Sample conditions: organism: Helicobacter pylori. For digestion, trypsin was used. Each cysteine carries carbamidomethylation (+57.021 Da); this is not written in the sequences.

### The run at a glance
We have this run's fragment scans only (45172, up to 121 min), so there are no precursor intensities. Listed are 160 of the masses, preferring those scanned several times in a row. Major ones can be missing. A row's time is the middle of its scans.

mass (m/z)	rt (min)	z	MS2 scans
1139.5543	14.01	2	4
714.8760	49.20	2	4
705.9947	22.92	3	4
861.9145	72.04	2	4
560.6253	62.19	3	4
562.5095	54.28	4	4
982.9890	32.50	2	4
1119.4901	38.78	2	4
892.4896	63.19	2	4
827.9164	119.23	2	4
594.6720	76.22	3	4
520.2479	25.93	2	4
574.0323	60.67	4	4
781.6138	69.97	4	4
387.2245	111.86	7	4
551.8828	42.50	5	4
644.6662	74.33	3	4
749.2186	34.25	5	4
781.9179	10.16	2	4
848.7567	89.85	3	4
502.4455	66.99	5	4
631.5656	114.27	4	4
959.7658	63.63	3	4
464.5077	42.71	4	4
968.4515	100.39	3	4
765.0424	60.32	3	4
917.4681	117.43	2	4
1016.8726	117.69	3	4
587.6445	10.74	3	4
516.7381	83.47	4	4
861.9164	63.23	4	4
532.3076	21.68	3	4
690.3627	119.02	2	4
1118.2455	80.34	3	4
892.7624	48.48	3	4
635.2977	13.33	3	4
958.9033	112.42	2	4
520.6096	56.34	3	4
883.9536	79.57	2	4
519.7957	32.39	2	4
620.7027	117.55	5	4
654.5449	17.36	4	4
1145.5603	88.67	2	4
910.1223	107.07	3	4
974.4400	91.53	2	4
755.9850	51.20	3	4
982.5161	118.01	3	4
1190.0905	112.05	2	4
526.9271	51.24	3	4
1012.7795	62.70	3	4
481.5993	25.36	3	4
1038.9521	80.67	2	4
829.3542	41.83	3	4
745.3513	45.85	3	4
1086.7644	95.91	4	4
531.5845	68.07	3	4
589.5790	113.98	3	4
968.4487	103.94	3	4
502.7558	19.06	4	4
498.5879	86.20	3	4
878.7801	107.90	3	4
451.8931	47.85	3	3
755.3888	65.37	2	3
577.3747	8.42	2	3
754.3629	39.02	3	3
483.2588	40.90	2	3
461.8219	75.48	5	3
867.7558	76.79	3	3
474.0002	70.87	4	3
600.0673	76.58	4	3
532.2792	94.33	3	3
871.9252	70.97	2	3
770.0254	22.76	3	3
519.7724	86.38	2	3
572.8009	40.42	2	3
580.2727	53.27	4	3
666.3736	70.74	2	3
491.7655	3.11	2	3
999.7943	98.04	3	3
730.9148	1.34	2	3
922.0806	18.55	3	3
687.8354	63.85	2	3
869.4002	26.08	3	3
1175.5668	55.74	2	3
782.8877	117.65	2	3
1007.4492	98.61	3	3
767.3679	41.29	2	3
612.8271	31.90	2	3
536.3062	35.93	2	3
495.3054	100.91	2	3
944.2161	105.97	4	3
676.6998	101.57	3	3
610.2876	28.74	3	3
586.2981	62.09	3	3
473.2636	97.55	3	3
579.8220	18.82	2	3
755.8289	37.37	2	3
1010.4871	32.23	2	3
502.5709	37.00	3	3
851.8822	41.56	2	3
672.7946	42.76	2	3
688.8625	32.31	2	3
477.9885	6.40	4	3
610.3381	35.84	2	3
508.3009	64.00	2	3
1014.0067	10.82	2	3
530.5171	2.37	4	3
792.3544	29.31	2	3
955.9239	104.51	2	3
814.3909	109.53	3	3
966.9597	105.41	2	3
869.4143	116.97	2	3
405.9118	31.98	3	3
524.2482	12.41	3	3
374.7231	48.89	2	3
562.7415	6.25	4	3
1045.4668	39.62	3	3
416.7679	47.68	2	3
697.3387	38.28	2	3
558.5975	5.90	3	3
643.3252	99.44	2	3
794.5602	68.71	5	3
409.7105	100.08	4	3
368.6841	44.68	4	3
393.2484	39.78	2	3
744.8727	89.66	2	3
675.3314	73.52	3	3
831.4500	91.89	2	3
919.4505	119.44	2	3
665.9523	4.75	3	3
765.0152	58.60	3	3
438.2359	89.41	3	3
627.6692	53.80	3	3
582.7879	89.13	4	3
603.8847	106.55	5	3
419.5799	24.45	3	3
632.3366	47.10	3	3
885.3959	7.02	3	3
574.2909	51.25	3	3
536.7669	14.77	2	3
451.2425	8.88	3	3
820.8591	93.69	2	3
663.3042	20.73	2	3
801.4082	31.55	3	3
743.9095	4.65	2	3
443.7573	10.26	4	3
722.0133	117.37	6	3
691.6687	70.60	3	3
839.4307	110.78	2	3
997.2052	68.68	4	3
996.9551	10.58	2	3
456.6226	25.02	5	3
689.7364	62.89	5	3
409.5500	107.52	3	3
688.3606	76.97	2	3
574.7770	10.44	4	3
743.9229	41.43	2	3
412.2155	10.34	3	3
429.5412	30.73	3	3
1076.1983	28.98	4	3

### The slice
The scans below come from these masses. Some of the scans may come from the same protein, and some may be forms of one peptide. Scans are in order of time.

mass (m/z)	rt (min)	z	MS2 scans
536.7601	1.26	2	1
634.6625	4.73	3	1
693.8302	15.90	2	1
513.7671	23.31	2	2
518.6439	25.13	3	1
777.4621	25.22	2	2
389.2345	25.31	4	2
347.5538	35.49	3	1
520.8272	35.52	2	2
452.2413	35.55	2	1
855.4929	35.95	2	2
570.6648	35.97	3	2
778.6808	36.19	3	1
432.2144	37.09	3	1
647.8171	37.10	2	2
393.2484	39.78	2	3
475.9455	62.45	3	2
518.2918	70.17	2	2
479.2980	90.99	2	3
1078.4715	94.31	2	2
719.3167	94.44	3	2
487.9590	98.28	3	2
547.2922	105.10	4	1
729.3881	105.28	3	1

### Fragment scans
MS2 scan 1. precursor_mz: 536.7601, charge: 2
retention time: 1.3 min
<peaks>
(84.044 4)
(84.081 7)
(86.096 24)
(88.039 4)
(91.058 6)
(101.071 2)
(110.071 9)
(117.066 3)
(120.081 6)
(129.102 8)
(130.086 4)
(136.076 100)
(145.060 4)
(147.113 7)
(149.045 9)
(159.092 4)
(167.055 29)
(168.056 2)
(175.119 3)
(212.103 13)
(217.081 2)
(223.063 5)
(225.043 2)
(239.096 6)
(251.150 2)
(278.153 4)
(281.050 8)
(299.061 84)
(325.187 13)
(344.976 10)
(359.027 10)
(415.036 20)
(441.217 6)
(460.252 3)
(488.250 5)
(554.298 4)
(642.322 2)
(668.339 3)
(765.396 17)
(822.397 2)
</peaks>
Fragment annotation:
immonium K-NH3 84.08
immonium L/I 86.10
a2 117.07
y1-H2O 129.10
y1-NH3 130.09
immonium Y 136.08
b2 145.06
y1 147.11
y2 278.15
int. PNI 325.19
y3 441.22
int. YPNI 488.25
y4 554.30
y5 668.34
y6 765.40
Call: SGYPNIYMK, secure, 99%
Protein: Tol-Pal system protein TolB (tolB, O25751)

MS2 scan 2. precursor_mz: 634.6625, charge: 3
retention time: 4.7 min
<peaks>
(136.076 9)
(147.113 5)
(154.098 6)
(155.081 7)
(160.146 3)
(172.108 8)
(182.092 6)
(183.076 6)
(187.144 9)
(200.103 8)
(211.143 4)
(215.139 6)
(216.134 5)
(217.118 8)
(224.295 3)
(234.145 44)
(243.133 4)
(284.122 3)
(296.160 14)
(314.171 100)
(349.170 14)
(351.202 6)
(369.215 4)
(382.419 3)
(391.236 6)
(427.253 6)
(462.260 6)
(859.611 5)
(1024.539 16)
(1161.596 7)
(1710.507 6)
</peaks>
Fragment annotation:
immonium Y 136.08
y1 147.11
a2 172.11
b2-H2O 182.09
b2-NH3 183.08
int. TL-CO 187.14
b2 200.10
int. TL 215.14
y2-H2O 216.13
y2-NH3 217.12
y2 234.15
b3-NH3 284.12
y3 349.17
y4 462.26
y9 1024.54
y10 1161.60
Call: QATLAQQHATNYLLDSK, probable, 90%
Protein: Uncharacterized protein (F7218_01400, A0A7K1NYW7)

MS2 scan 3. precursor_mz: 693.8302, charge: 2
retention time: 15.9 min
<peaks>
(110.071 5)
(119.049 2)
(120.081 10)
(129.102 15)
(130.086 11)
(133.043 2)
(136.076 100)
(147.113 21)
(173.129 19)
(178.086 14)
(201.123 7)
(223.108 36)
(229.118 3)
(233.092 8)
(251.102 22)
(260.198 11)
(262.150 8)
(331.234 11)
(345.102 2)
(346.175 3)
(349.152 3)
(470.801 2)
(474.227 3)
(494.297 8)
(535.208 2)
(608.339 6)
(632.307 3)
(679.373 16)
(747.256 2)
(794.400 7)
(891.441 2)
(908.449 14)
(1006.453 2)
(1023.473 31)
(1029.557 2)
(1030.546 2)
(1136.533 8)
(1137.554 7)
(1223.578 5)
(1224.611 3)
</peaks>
Fragment annotation:
y1-H2O 129.10
y1-NH3 130.09
immonium Y 136.08
y1 147.11
int. SI-CO 173.13
int. SI 201.12
a2 223.11
int. ID 229.12
b2-H2O 233.09
b2 251.10
y2 260.20
y3 331.23
int. DND 345.10
b3-H2O 346.18
int. ANY 349.15
y4 494.30
y5 608.34
y6 679.37
y7 794.40
y8 908.45
y9-NH3 1006.45
y9 1023.47
y11 1223.58
Call: YSIDNDANYALK, secure, 99%
Protein: Tol-Pal system protein TolB (tolB, O25751)

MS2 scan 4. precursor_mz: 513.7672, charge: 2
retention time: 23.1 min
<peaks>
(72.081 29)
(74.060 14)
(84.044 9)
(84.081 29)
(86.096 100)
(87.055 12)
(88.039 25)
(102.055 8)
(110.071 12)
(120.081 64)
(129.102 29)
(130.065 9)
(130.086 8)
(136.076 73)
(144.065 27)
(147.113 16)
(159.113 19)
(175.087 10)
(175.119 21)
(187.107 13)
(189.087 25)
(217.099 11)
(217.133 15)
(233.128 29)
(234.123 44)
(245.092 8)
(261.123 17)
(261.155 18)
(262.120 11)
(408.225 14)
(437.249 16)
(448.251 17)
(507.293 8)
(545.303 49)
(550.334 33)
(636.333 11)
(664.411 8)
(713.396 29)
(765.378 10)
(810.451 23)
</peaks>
Fragment annotation:
immonium V 72.08
immonium T 74.06
immonium L/I 86.10
a1 88.04
immonium Y 136.08
y1 175.12
a2 189.09
int. PY-CO 233.13
int. PY 261.12
y3 437.25
y4 550.33
y5 713.40
y6 810.45
Call: DTPYLYVR, secure, 99%
Protein: PDZ domain-containing protein (F7218_02155, A0A7K1NZ75)
Probably mixed in: NFEEVFNK/2 at m/z 513.75, with y1 147.11, y2 261.16, b2 262.12, y3 408.23, y4 507.29, y5 636.33, y6 765.38

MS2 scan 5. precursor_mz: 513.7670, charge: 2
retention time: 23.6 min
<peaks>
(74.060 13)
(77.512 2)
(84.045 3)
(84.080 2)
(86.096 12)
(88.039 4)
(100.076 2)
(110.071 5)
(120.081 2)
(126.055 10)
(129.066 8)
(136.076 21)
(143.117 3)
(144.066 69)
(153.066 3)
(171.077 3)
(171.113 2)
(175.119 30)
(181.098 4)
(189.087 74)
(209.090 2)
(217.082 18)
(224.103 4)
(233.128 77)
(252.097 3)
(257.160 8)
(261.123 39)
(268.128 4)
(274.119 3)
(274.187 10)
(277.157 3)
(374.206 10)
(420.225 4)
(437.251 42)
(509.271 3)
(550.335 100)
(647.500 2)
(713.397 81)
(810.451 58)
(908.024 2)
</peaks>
Same precursor as scan 4. Shared peaks include scan 4's y1, y3, y4, y5 and y6.
Fragment annotation:
immonium T 74.06
immonium L/I 86.10
a1 88.04
immonium Y 136.08
y1 175.12
a2 189.09
b2 217.08
int. PY-CO 233.13
y2-NH3 257.16
int. PY 261.12
y2 274.19
int. YL 277.16
int. PYL 374.21
y3-NH3 420.23
y3 437.25
y4 550.34
y5 713.40
y6 810.45
Call: DTPYLYVR, secure, 99%
Protein: PDZ domain-containing protein (F7218_02155, A0A7K1NZ75)

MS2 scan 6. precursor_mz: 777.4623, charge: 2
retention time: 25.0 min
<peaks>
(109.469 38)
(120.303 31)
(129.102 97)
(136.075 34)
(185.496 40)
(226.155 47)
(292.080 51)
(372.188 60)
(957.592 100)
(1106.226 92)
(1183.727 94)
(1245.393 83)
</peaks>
Fragment annotation:
b3 372.19
y8 957.59
Call: KNEPKPLVFNIVR, uncertain, 60%
Protein: a variant or close relative of PDZ domain-containing protein (F7218_02155, A0A7K1NZ75), if the peptide is right

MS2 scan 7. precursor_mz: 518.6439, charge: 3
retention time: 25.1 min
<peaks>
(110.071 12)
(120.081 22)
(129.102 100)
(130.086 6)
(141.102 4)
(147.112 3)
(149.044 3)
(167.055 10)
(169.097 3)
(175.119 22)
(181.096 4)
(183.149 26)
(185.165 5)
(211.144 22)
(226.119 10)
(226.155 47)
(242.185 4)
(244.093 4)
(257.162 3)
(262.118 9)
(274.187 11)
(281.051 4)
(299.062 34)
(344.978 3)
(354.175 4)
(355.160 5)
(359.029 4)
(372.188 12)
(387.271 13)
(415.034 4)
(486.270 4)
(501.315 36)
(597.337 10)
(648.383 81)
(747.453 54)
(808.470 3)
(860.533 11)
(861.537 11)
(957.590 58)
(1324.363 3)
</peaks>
Fragment annotation:
immonium F 120.08
y1 175.12
int. PL-CO 183.15
int. PL 211.14
b2-NH3 226.12
int. PK 226.16
int. NE 244.09
y2-NH3 257.16
int. FN 262.12
y2 274.19
b3-H2O 354.18
b3-NH3 355.16
b3 372.19
y3 387.27
y4 501.32
b5 597.34
y5 648.38
y6 747.45
y7 860.53
y7 13C 861.54
y8 957.59
Call: KNEPKPLVFNIVR, secure, 99%
Protein: a variant or close relative of PDZ domain-containing protein (F7218_02155, A0A7K1NZ75)

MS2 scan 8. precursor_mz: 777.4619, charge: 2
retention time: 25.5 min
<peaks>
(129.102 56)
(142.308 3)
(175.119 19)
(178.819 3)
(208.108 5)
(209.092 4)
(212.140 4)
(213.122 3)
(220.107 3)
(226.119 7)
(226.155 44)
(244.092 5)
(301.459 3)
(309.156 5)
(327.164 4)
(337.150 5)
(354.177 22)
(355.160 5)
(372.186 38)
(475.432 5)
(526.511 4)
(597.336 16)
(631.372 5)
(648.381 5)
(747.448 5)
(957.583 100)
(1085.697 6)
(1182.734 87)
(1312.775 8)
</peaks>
Same neutral mass as scan 7, in a different charge state and at about the same time. The peaks in common include that scan's b3, b5, y1, y5, y6 and y8.
Fragment annotation:
y1 175.12
b2-NH3 226.12
int. PK 226.16
int. NE 244.09
b3-H2O 354.18
b3-NH3 355.16
b3 372.19
b5 597.34
y5 648.38
y6 747.45
y8 957.58
y9 1085.70
y10 1182.73
Call: KNEPKPLVFNIVR, secure, 99%
Protein: a variant or close relative of PDZ domain-containing protein (F7218_02155, A0A7K1NZ75)

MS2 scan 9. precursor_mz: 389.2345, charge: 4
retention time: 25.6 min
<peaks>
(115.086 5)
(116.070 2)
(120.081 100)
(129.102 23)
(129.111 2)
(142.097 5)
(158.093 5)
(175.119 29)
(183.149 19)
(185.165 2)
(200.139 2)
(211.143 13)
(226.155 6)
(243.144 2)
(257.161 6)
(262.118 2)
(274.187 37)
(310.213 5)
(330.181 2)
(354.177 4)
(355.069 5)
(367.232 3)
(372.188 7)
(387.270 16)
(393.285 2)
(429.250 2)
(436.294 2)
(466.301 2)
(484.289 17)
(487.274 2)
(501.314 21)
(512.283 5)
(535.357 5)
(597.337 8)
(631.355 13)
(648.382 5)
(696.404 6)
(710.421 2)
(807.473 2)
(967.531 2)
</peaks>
The same neutral mass as scan 8, in a different charge state and at about the same time. The peaks in common include scan 8's b3, b5, y1 and y5.
Fragment annotation:
immonium F 120.08
y1-NH3 158.09
y1 175.12
int. PL-CO 183.15
int. PL 211.14
int. PK 226.16
b2 243.14
y2-NH3 257.16
int. FN 262.12
y2 274.19
int. PLV 310.21
b3-H2O 354.18
b3 372.19
y3 387.27
int. PKPL 436.29
y4-NH3 484.29
y4 501.31
int. PKPLV 535.36
b5 597.34
y5-NH3 631.36
y5 648.38
b7 807.47
Call: KNEPKPLVFNIVR, secure, 99%
Protein: a variant or close relative of PDZ domain-containing protein (F7218_02155, A0A7K1NZ75)

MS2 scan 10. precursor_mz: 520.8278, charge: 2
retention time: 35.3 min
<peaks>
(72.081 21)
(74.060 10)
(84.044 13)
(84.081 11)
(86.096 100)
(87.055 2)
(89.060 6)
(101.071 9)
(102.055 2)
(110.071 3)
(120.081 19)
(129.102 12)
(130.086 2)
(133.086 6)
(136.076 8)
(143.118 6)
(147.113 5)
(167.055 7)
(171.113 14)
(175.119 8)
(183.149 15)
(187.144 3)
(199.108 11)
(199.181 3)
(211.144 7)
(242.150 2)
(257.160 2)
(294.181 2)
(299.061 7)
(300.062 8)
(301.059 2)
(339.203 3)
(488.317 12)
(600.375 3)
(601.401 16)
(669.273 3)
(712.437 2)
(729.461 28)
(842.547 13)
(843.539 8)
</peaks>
Fragment annotation:
immonium V 72.08
a1 74.06
immonium Q-NH3 84.04
immonium L/I 86.10
immonium Q 101.07
a2 171.11
y1 175.12
int. PI-CO 183.15
b2 199.11
int. PI 211.14
int. IQ 242.15
y2-NH3 257.16
b3-H2O 294.18
int. PIQ 339.20
y4 488.32
y5 601.40
y6-NH3 712.44
y6 729.46
y7 842.55
Call: TPIQITIVR, secure, 99%
Protein: PDZ domain-containing protein (F7218_02155, A0A7K1NZ75)

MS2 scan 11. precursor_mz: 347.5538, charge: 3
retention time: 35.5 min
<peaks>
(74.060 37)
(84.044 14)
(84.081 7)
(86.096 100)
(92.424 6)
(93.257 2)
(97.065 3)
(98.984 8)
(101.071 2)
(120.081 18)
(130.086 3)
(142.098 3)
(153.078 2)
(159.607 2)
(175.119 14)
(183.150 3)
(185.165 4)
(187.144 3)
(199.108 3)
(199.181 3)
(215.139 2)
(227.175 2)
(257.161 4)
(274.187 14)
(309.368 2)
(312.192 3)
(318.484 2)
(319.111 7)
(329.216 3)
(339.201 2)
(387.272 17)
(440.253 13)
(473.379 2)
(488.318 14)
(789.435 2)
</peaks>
Same neutral mass as scan 10, at another charge and at about the same time. Shared peaks include that scan's b2, y1 and y4.
Fragment annotation:
a1 74.06
immonium Q-NH3 84.04
immonium L/I 86.10
immonium Q 101.07
y1 175.12
int. IT-CO 187.14
b2 199.11
int. IT 215.14
y2-NH3 257.16
y2 274.19
b3 312.19
int. PIQ 339.20
y3 387.27
b4 440.25
y4 488.32
Call: TPIQITIVR, secure, 99%
Protein: PDZ domain-containing protein (F7218_02155, A0A7K1NZ75)

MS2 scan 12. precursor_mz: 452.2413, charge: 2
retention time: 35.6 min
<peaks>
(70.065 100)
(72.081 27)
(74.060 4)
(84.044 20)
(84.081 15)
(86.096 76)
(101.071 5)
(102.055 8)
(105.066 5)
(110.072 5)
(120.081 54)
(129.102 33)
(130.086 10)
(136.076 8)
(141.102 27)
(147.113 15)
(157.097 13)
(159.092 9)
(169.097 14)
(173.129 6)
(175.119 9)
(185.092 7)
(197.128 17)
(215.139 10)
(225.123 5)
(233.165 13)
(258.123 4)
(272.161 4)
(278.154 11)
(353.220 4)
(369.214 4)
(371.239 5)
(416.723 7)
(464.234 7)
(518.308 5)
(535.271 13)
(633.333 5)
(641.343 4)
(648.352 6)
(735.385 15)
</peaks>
Fragment annotation:
immonium P 70.07
immonium K-NH3 84.08
immonium L/I 86.10
y1-H2O 129.10
y1-NH3 130.09
a2 141.10
y1 147.11
int. PS-CO 157.10
immonium W 159.09
b2 169.10
int. PS 185.09
int. AW 258.12
int. SIA 272.16
y2 278.15
b4 369.21
y7²⁺ 416.72
y3 464.23
y4 535.27
y5 648.35
y6 735.39
Call: APSIAWMK, secure, 99%
Protein: Tol-Pal system protein TolB (tolB, O25751)

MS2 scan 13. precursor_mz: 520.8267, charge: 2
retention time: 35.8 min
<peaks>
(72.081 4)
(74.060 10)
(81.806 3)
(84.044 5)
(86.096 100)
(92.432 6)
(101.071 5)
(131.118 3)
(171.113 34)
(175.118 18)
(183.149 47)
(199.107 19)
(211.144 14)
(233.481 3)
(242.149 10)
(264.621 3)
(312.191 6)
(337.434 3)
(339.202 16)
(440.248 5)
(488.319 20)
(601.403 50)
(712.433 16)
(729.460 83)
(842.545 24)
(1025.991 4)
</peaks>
The same neutral mass as scan 11, in a different charge state and at about the same time. Shared peaks include that scan's b2, b3, b4, y1 and y4.
Fragment annotation:
immonium V 72.08
a1 74.06
immonium Q-NH3 84.04
immonium L/I 86.10
immonium Q 101.07
a2 171.11
y1 175.12
int. PI-CO 183.15
b2 199.11
int. PI 211.14
int. IQ 242.15
b3 312.19
int. PIQ 339.20
b4 440.25
y4 488.32
y5 601.40
y6-NH3 712.43
y6 729.46
y7 842.55
Call: TPIQITIVR, secure, 99%
Protein: PDZ domain-containing protein (F7218_02155, A0A7K1NZ75)

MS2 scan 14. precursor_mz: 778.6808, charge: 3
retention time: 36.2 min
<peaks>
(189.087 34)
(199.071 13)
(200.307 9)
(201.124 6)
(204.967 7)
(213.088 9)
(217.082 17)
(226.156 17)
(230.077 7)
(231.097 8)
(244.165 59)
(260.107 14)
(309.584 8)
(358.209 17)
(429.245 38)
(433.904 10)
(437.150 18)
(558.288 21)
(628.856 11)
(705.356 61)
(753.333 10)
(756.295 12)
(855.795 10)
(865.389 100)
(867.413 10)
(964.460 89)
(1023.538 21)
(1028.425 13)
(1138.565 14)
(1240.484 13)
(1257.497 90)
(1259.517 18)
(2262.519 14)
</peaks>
Fragment annotation:
a2 189.09
b2-H2O 199.07
b2 217.08
y2-H2O 226.16
int. ND 230.08
y2 244.17
int. VC 260.11
y3 358.21
y4 429.25
int. CFE 437.15
y5 558.29
y6 705.36
y7 865.39
y8 964.46
b10 1028.43
b12 1257.50
Call: N(+0.98)TDGIHSSTNNDIVCFEANPK, probable, 95%
Protein: Uncharacterized protein (F7218_01400, A0A7K1NYW7)

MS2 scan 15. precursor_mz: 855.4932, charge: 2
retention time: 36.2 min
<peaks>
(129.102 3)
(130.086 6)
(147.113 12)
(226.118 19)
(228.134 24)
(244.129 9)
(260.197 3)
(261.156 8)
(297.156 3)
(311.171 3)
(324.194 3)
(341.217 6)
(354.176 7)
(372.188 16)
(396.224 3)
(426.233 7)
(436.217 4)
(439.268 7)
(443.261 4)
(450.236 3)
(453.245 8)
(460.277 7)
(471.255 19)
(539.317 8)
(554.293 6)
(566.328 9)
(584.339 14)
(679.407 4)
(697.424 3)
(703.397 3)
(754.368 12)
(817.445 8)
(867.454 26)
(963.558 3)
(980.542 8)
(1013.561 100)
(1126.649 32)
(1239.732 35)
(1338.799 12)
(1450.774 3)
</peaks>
Fragment annotation:
y1-H2O 129.10
y1-NH3 130.09
y1 147.11
b3-H2O 226.12
int. VQ 228.13
b3 244.13
y2 260.20
int. PVN 311.17
int. QVL 341.22
b4-H2O 354.18
b4 372.19
int. PVNK 439.27
a5 443.26
b5-H2O 453.25
y4 460.28
b5 471.26
int. PVNKD 554.29
b6-H2O 566.33
b6 584.34
b7-H2O 679.41
b7 697.42
y6 703.40
y7 817.45
y9 1013.56
y10 1126.65
y11 1239.73
y12 1338.80
b14 1450.77
Call: GSVQVLLPVNKDEAIK, secure, 99%
Protein: PDZ domain-containing protein (F7218_02155, A0A7K1NZ75)

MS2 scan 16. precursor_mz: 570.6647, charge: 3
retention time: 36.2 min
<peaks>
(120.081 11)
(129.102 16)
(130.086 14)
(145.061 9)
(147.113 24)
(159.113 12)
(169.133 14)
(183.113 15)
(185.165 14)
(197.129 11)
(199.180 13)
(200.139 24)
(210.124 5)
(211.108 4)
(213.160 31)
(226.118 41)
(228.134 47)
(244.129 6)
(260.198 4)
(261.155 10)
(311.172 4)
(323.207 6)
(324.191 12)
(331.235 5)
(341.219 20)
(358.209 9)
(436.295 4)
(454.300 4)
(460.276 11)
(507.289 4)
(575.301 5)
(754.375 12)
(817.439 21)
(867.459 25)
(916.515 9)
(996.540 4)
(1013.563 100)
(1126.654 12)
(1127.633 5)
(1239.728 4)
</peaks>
Same neutral mass as scan 15, in a different charge state and at about the same time. Shared peaks include that scan's b3, y1, y2, y4, y7, y9, y10 and y11.
Fragment annotation:
y1-H2O 129.10
y1-NH3 130.09
b2 145.06
y1 147.11
int. PV-CO 169.13
int. VL-CO 185.17
int. PV 197.13
int. VQ-CO 200.14
int. VL 213.16
b3-H2O 226.12
int. VQ 228.13
b3 244.13
y2 260.20
int. PVN 311.17
y3 331.24
int. QVL 341.22
int. QVLL 454.30
y4 460.28
y9²⁺ 507.29
y5 575.30
y7 817.44
y8 916.52
y9-NH3 996.54
y9 1013.56
y10 1126.65
y11 1239.73
Call: GSVQVLLPVNKDEAIK, secure, 99%
Protein: PDZ domain-containing protein (F7218_02155, A0A7K1NZ75)

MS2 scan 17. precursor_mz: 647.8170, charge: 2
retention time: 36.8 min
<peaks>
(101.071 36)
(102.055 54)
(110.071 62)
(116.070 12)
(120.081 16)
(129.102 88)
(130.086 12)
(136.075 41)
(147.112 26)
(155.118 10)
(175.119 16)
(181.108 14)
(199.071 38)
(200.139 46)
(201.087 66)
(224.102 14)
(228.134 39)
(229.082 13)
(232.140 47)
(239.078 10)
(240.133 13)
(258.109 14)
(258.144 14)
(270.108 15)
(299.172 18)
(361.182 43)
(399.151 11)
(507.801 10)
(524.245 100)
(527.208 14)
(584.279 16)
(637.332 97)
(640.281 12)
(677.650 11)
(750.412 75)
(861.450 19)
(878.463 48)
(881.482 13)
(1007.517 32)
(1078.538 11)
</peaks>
Fragment annotation:
immonium Q 101.07
a1 102.06
immonium Y 136.08
y1 175.12
b2-H2O 199.07
int. AE 201.09
y2 232.14
int. EQ 258.11
b3-H2O 270.11
y3 361.18
b4-H2O 399.15
y4 524.25
b5-H2O 527.21
y5 637.33
y6 750.41
y7-NH3 861.45
y7 878.46
y8 1007.52
y9 1078.54
Call: ESAEQLLYEGR, secure, 99%
Protein: Tol-Pal system protein TolB (tolB, O25751)

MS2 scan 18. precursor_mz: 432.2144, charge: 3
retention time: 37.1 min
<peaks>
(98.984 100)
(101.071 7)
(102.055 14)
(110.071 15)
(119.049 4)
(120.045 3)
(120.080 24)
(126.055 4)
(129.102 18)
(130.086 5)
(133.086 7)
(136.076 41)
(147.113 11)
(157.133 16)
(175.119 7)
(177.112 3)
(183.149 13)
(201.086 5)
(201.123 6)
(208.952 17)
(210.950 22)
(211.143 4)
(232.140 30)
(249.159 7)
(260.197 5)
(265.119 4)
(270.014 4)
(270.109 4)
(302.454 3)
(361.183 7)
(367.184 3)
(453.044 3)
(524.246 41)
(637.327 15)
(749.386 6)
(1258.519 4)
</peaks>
The same neutral mass as scan 17, in a different charge state and at about the same time. Shared peaks include scan 17's y1, y2, y3, y4 and y5.
Fragment annotation:
immonium Q 101.07
a1 102.06
immonium Y 136.08
y1 175.12
y2 232.14
b3-H2O 270.11
y3 361.18
y4 524.25
y5 637.33
Call: ESAEQLLYEGR, secure, 99%
Protein: Tol-Pal system protein TolB (tolB, O25751)

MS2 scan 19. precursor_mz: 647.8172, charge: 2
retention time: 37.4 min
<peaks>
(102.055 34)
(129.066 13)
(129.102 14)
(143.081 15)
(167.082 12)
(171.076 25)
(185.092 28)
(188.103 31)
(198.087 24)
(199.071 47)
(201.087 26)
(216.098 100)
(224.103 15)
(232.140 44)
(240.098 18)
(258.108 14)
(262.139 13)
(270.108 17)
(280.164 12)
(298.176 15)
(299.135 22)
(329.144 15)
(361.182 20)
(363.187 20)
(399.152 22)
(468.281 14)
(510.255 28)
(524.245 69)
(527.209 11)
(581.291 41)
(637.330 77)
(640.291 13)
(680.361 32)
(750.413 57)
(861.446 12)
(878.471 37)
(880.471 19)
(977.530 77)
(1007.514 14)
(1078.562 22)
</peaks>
The same precursor as scan 17. Shared peaks include scan 17's y2, y3, y4, y5, y6, y7 and y8.
Fragment annotation:
a1 102.06
b2-H2O 199.07
int. AE 201.09
y2 232.14
int. EQ-H2O 240.10
int. EQ 258.11
b3-H2O 270.11
int. AEQ 329.14
y3 361.18
b4-H2O 399.15
y4 524.25
b5-H2O 527.21
y5 637.33
b6-H2O 640.29
y6 750.41
y7-NH3 861.45
y7 878.47
y8 1007.51
Call: ESAEQLLYEGR, secure, 99%
Protein: Tol-Pal system protein TolB (tolB, O25751)
Probably mixed in: NTTPSIVAFTDK/2 at m/z 647.34, with b2 216.10, y2 262.14, y3 363.19, y4 510.26, y5 581.29, y6 680.36, y8 880.47, y9 977.53

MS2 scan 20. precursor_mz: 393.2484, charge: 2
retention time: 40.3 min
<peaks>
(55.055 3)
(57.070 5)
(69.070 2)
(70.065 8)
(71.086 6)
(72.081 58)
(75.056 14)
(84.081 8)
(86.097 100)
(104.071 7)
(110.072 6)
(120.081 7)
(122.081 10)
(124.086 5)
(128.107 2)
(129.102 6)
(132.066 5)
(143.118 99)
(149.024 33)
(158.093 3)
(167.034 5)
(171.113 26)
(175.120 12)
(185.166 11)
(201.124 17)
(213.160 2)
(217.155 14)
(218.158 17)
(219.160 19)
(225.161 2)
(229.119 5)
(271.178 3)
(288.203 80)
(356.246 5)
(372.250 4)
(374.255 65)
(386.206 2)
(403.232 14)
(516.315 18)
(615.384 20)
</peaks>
Fragment annotation:
immonium V 72.08
immonium L/I 86.10
a2 143.12
y1-NH3 158.09
b2 171.11
y1 175.12
int. IV-CO 185.17
int. LD-CO 201.12
int. IV 213.16
int. LD 229.12
y2-NH3 271.18
y2 288.20
y3-NH3 386.21
y3 403.23
y4 516.32
y5 615.38
Call: GIVLDLR, secure, 99%
Protein: PDZ domain-containing protein (F7218_02155, A0A7K1NZ75)

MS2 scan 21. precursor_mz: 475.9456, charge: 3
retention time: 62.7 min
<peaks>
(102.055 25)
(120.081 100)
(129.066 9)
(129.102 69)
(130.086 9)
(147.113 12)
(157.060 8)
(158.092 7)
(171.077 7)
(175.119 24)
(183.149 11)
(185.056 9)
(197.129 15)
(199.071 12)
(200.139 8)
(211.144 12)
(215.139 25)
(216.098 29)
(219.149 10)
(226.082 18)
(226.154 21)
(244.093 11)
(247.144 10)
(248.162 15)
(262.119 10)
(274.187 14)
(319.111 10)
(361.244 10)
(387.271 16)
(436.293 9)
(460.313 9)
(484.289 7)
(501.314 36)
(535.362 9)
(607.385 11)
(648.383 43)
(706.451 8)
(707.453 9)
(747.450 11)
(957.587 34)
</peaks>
Compared with scan 9, the neutral mass is about 128.09 Da lighter. Recurring here: that scan's y1, y2, y3, y4 and y5. Shifted by that mass: that scan's b3 to 244.09 (b2 here).
Fragment annotation:
immonium E 102.06
immonium F 120.08
y1-NH3 158.09
y1 175.12
int. PL-CO 183.15
int. PL 211.14
a2 216.10
int. VF-CO 219.15
b2-H2O 226.08
int. PK 226.15
b2 244.09
int. VF 247.14
int. FN 262.12
y2 274.19
y3 387.27
int. PKPL 436.29
y4-NH3 484.29
y4 501.31
int. PKPLV 535.36
y5 648.38
y6 747.45
y8 957.59
Call: NEPKPLVFNIVR, secure, 99%
Protein: a variant or close relative of PDZ domain-containing protein (F7218_02155, A0A7K1NZ75)

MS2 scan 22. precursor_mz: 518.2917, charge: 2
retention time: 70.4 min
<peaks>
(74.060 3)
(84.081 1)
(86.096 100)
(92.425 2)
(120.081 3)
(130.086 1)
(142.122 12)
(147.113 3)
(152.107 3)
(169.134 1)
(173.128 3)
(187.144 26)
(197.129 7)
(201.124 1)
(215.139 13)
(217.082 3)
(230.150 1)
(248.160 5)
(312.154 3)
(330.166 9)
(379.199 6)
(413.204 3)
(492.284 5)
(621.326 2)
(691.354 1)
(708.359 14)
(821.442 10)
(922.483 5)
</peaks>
Fragment annotation:
immonium T 74.06
immonium K-NH3 84.08
immonium L/I 86.10
y1-NH3 130.09
y1 147.11
int. IS-CO 173.13
a2 187.14
b2-H2O 197.13
int. IS 201.12
b2 215.14
int. SE 217.08
y2-H2O 230.15
y2 248.16
int. ISE-H2O 312.15
int. ISE 330.17
y3 379.20
y4 492.28
y5 621.33
y6 708.36
y7 821.44
y8 922.48
Call: ITISEIMTK, secure, 99%
Protein: a variant or close relative of PDZ domain-containing protein (F7218_02155, A0A7K1NZ75)

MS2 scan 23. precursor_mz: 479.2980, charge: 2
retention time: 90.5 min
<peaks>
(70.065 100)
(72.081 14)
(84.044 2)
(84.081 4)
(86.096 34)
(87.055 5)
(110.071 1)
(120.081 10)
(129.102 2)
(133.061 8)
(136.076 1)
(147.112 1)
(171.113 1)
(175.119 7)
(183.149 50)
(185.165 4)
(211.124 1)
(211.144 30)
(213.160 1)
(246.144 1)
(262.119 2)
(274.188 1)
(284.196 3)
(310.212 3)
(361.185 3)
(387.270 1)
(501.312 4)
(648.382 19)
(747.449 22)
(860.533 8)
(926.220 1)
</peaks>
Relative to scan 21, the neutral mass is about 468.23 Da lighter. The peaks in common include that scan's y1, y2, y3, y4, y5 and y6.
Fragment annotation:
immonium P 70.07
immonium V 72.08
immonium L/I 86.10
immonium N 87.06
immonium F 120.08
y1 175.12
a2 183.15
int. LV-CO 185.17
b2 211.14
int. LV 213.16
int. FN 262.12
y2 274.19
b3 310.21
int. VFN 361.19
y3 387.27
y4 501.31
y5 648.38
y6 747.45
y7 860.53
Call: PLVFNIVR, secure, 99%
Protein: a variant or close relative of PDZ domain-containing protein (F7218_02155, A0A7K1NZ75)

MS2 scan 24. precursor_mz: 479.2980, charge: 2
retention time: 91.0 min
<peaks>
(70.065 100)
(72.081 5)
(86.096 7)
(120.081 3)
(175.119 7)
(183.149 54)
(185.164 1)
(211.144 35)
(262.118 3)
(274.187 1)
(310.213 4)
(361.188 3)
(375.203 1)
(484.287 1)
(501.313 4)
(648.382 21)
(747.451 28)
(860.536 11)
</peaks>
The same precursor as scan 23. The peaks in common include scan 23's b2, b3, y1, y2, y4, y5, y6 and y7.
Fragment annotation:
immonium P 70.07
immonium V 72.08
immonium L/I 86.10
immonium F 120.08
y1 175.12
a2 183.15
b2 211.14
int. FN 262.12
y2 274.19
b3 310.21
int. VFN 361.19
int. FNI 375.20
y4-NH3 484.29
y4 501.31
y5 648.38
y6 747.45
y7 860.54
Call: PLVFNIVR, secure, 99%
Protein: a variant or close relative of PDZ domain-containing protein (F7218_02155, A0A7K1NZ75)

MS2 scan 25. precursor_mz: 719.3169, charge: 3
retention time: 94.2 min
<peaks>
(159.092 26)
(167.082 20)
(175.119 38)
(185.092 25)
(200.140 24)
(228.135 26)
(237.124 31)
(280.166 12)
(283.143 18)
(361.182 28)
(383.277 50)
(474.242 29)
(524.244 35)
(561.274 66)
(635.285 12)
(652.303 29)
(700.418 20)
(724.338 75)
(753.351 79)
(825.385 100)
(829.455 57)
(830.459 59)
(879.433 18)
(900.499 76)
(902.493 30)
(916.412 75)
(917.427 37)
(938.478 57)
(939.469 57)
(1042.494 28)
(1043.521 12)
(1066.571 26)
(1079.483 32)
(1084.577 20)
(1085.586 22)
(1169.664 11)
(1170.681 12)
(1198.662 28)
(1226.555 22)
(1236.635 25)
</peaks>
Fragment annotation:
immonium W 159.09
y1 175.12
y3 361.18
y4 524.24
y5-NH3 635.29
y5 652.30
y6 753.35
y7 916.41
y8 1079.48
y9 1226.56
Call: WANAEQTEFYYTQYGER, secure, 99%
Protein: Tol-Pal system protein TolB (tolB, O25751)

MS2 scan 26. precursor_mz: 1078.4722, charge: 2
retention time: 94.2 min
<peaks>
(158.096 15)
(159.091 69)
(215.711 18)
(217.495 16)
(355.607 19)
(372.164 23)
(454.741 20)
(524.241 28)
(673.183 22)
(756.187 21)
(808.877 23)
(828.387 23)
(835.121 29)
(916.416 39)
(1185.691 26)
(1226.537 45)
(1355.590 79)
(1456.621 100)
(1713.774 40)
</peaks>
Same neutral mass as scan 25, in a different charge state and at about the same time. Recurring here: that scan's y4, y7 and y9.
Fragment annotation:
immonium W 159.09
b3 372.16
y4 524.24
y7 916.42
y9 1226.54
y10 1355.59
y11 1456.62
Call: WANAEQTEFYYTQYGER, probable, 90%
Protein: Tol-Pal system protein TolB (tolB, O25751)

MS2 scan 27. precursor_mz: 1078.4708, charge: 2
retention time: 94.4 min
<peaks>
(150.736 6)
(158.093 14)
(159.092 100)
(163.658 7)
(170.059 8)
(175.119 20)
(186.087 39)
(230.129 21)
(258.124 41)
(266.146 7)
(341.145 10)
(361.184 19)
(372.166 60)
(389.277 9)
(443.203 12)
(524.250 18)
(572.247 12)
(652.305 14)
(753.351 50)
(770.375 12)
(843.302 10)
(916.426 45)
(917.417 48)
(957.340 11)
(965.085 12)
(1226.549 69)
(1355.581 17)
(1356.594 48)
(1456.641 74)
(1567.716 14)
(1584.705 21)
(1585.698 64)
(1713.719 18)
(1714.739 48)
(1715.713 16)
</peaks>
Same neutral mass as scan 25, at another charge and at about the same time. Shared peaks include that scan's y1, y3, y4, y5, y6, y7 and y9.
Fragment annotation:
y1-NH3 158.09
immonium W 159.09
y1 175.12
int. AN 186.09
a2 230.13
b2 258.12
y3 361.18
b3 372.17
b4 443.20
y4 524.25
b5 572.25
y5 652.31
y6 753.35
y7 916.43
y9 1226.55
y10 1355.58
y11 1456.64
y12 1584.71
y13 1713.72
Call: WANAEQTEFYYTQYGER, secure, 99%
Protein: Tol-Pal system protein TolB (tolB, O25751)

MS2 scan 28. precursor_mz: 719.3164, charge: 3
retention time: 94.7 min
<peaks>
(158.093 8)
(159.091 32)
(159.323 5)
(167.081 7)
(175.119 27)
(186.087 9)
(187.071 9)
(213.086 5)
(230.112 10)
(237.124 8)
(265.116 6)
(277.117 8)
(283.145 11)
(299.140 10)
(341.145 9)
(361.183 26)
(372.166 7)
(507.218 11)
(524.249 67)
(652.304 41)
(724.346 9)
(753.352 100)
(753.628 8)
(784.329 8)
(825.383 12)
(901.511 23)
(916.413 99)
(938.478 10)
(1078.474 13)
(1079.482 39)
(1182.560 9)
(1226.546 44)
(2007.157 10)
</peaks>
Same neutral mass as scan 27, in a different charge state and at about the same time. Shared peaks include that scan's b3, y1, y3, y4, y5, y6, y7 and y9.
Fragment annotation:
y1-NH3 158.09
immonium W 159.09
y1 175.12
int. AN 186.09
int. GE 187.07
int. QT 230.11
int. YT-CO 237.12
int. YT 265.12
int. EF 277.12
y3 361.18
b3 372.17
y4-NH3 507.22
y4 524.25
y5 652.30
y6 753.35
b7-NH3 784.33
y7 916.41
p²⁺ 1078.47
y8 1079.48
y9 1226.55
Call: WANAEQTEFYYTQYGER, secure, 99%
Protein: Tol-Pal system protein TolB (tolB, O25751)

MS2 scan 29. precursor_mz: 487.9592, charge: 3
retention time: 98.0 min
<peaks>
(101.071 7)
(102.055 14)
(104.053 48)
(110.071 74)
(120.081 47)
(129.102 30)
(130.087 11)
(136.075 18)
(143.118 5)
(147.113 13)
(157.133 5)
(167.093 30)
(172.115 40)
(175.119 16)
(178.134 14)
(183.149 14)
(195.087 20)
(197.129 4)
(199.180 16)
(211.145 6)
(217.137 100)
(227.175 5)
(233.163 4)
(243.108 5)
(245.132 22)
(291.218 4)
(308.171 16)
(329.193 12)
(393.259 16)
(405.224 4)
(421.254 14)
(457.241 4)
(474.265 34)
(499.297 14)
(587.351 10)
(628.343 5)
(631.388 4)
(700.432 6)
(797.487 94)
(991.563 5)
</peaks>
Fragment annotation:
immonium M 104.05
immonium H 110.07
int. GH-CO 167.09
y1 175.12
int. PL-CO 183.15
int. GH 195.09
int. LI-CO 199.18
int. PL 211.15
a2 217.14
int. LI 227.18
b2 245.13
int. LGH 308.17
int. LGHP 405.22
int. ILGH 421.25
y4-NH3 457.24
y4 474.27
y5 587.35
y6 700.43
y7 797.49
y9 991.56
Call: MLILGHPLIPTTR, secure, 99%
Protein: Uncharacterized protein (F7218_01400, A0A7K1NYW7)

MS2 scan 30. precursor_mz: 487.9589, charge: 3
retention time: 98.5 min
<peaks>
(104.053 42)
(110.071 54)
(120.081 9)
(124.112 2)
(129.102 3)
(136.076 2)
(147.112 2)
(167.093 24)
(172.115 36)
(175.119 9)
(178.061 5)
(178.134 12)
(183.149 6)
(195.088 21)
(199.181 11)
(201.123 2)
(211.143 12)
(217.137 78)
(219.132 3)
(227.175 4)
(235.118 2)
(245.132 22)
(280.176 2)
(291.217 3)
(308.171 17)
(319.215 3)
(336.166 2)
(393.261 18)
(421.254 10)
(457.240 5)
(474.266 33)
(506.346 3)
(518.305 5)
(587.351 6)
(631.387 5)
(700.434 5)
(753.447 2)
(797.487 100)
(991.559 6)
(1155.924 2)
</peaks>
Same precursor as scan 29. Shared peaks include that scan's b2, y1, y4, y5, y6, y7 and y9.
Fragment annotation:
immonium M 104.05
immonium H 110.07
int. GH-CO 167.09
y1 175.12
int. PL-CO 183.15
int. GH 195.09
int. LI-CO 199.18
int. PL 211.14
a2 217.14
int. LI 227.18
int. HP 235.12
b2 245.13
int. LGH 308.17
int. ILGH 421.25
y4-NH3 457.24
y4 474.27
y5 587.35
y6 700.43
y7 797.49
y9 991.56
Call: MLILGHPLIPTTR, secure, 99%
Protein: Uncharacterized protein (F7218_01400, A0A7K1NYW7)

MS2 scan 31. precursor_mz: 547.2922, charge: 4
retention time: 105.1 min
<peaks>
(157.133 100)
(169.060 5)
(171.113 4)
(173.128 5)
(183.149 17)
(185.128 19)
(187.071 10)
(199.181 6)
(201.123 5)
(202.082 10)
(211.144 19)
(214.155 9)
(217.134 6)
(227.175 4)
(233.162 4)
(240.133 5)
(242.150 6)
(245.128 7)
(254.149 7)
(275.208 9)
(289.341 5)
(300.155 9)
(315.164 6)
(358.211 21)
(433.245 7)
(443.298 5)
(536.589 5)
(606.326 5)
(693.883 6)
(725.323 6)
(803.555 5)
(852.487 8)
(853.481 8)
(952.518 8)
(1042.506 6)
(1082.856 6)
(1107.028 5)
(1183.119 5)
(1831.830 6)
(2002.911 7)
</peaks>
Fragment annotation:
a2 157.13
b2 185.13
y2 275.21
int. IEG 300.16
int. LSN 315.16
y7²⁺ 433.25
y8 952.52
Call: AIEGLLSNLDAHSAYLNEKK, uncertain, 60%
Protein: PDZ domain-containing protein (F7218_02155, A0A7K1NZ75), if the peptide is right

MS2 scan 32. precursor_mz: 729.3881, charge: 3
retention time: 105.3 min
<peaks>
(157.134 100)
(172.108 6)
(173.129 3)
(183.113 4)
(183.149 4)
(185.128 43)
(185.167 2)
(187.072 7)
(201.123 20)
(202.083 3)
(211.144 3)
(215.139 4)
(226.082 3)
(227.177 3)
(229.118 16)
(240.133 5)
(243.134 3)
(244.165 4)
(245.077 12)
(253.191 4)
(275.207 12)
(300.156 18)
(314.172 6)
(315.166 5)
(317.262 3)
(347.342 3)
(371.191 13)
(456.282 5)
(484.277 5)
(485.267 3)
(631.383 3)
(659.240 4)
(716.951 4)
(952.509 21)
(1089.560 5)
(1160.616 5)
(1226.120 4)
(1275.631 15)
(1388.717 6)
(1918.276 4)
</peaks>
Fragment annotation:
a2 157.13
int. LS-CO 173.13
int. LS-H2O 183.11
b2 185.13
int. EG 187.07
int. LS 201.12
int. SN 202.08
int. IE-CO 215.14
int. LL 227.18
int. LD 229.12
int. IE 243.13
y2 275.21
int. IEG 300.16
b3 314.17
int. LSN 315.17
b4 371.19
a5 456.28
b5 484.28
y5 631.38
y8 952.51
y9 1089.56
y10 1160.62
y11 1275.63
y12 1388.72
Call: AIEGLLSNLDAHSAYLNEKK, secure, 99%
Protein: PDZ domain-containing protein (F7218_02155, A0A7K1NZ75)

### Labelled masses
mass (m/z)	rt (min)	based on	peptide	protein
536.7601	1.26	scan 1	SGYPNIYMK	tolB
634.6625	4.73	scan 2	QATLAQQHATNYLLDSK	Uncharacterized protein (A0A7K1NYW7)
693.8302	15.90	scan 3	YSIDNDANYALK	tolB
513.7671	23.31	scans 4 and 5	DTPYLYVR	PDZ domain-containing protein (A0A7K1NZ75)
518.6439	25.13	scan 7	KNEPKPLVFNIVR	a variant or close relative of PDZ domain-containing protein (A0A7K1NZ75)
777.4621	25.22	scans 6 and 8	KNEPKPLVFNIVR	a variant or close relative of PDZ domain-containing protein (A0A7K1NZ75)
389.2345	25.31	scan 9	KNEPKPLVFNIVR	a variant or close relative of PDZ domain-containing protein (A0A7K1NZ75)
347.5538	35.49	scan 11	TPIQITIVR	PDZ domain-containing protein (A0A7K1NZ75)
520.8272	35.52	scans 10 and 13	TPIQITIVR	PDZ domain-containing protein (A0A7K1NZ75)
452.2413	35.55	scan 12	APSIAWMK	tolB
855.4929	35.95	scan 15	GSVQVLLPVNKDEAIK	PDZ domain-containing protein (A0A7K1NZ75)
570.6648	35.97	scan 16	GSVQVLLPVNKDEAIK	PDZ domain-containing protein (A0A7K1NZ75)
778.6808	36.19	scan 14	N(+0.98)TDGIHSSTNNDIVCFEANPK	Uncharacterized protein (A0A7K1NYW7)
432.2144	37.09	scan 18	ESAEQLLYEGR	tolB
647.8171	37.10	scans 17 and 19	ESAEQLLYEGR	tolB
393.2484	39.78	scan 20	GIVLDLR	PDZ domain-containing protein (A0A7K1NZ75)
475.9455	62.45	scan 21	NEPKPLVFNIVR	a variant or close relative of PDZ domain-containing protein (A0A7K1NZ75)
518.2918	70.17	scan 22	ITISEIMTK	a variant or close relative of PDZ domain-containing protein (A0A7K1NZ75)
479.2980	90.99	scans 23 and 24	PLVFNIVR	a variant or close relative of PDZ domain-containing protein (A0A7K1NZ75)
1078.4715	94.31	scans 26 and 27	WANAEQTEFYYTQYGER	tolB
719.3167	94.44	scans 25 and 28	WANAEQTEFYYTQYGER	tolB
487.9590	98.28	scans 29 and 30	MLILGHPLIPTTR	Uncharacterized protein (A0A7K1NYW7)
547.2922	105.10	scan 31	AIEGLLSNLDAHSAYLNEKK (uncertain)	PDZ domain-containing protein (A0A7K1NZ75), if the peptide is right
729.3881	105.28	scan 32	AIEGLLSNLDAHSAYLNEKK	PDZ domain-containing protein (A0A7K1NZ75)

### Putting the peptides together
- Scans 1, 3, 12, 17, 18, 19, 25, 26, 27 and 28: 5 peptides of Tol-Pal system protein TolB (tolB, O25751). These scans cover residues 37-48, 144-151, 192-208, 295-303 and 309-319 of its 417 residues.
- Scans 2, 14, 29 and 30: 3 peptides of Uncharacterized protein (F7218_01400, A0A7K1NYW7). These scans cover residues 1-13, 19-39 and 86-102 of its 135 residues.
- Scans 4, 5, 7, 8, 9, 10, 11, 13, 15, 16, 20, 21, 22, 23, 24 and 32: 9 peptides of PDZ domain-containing protein (F7218_02155, A0A7K1NZ75) or of its close relatives. Scans 6 and 31 may belong here too.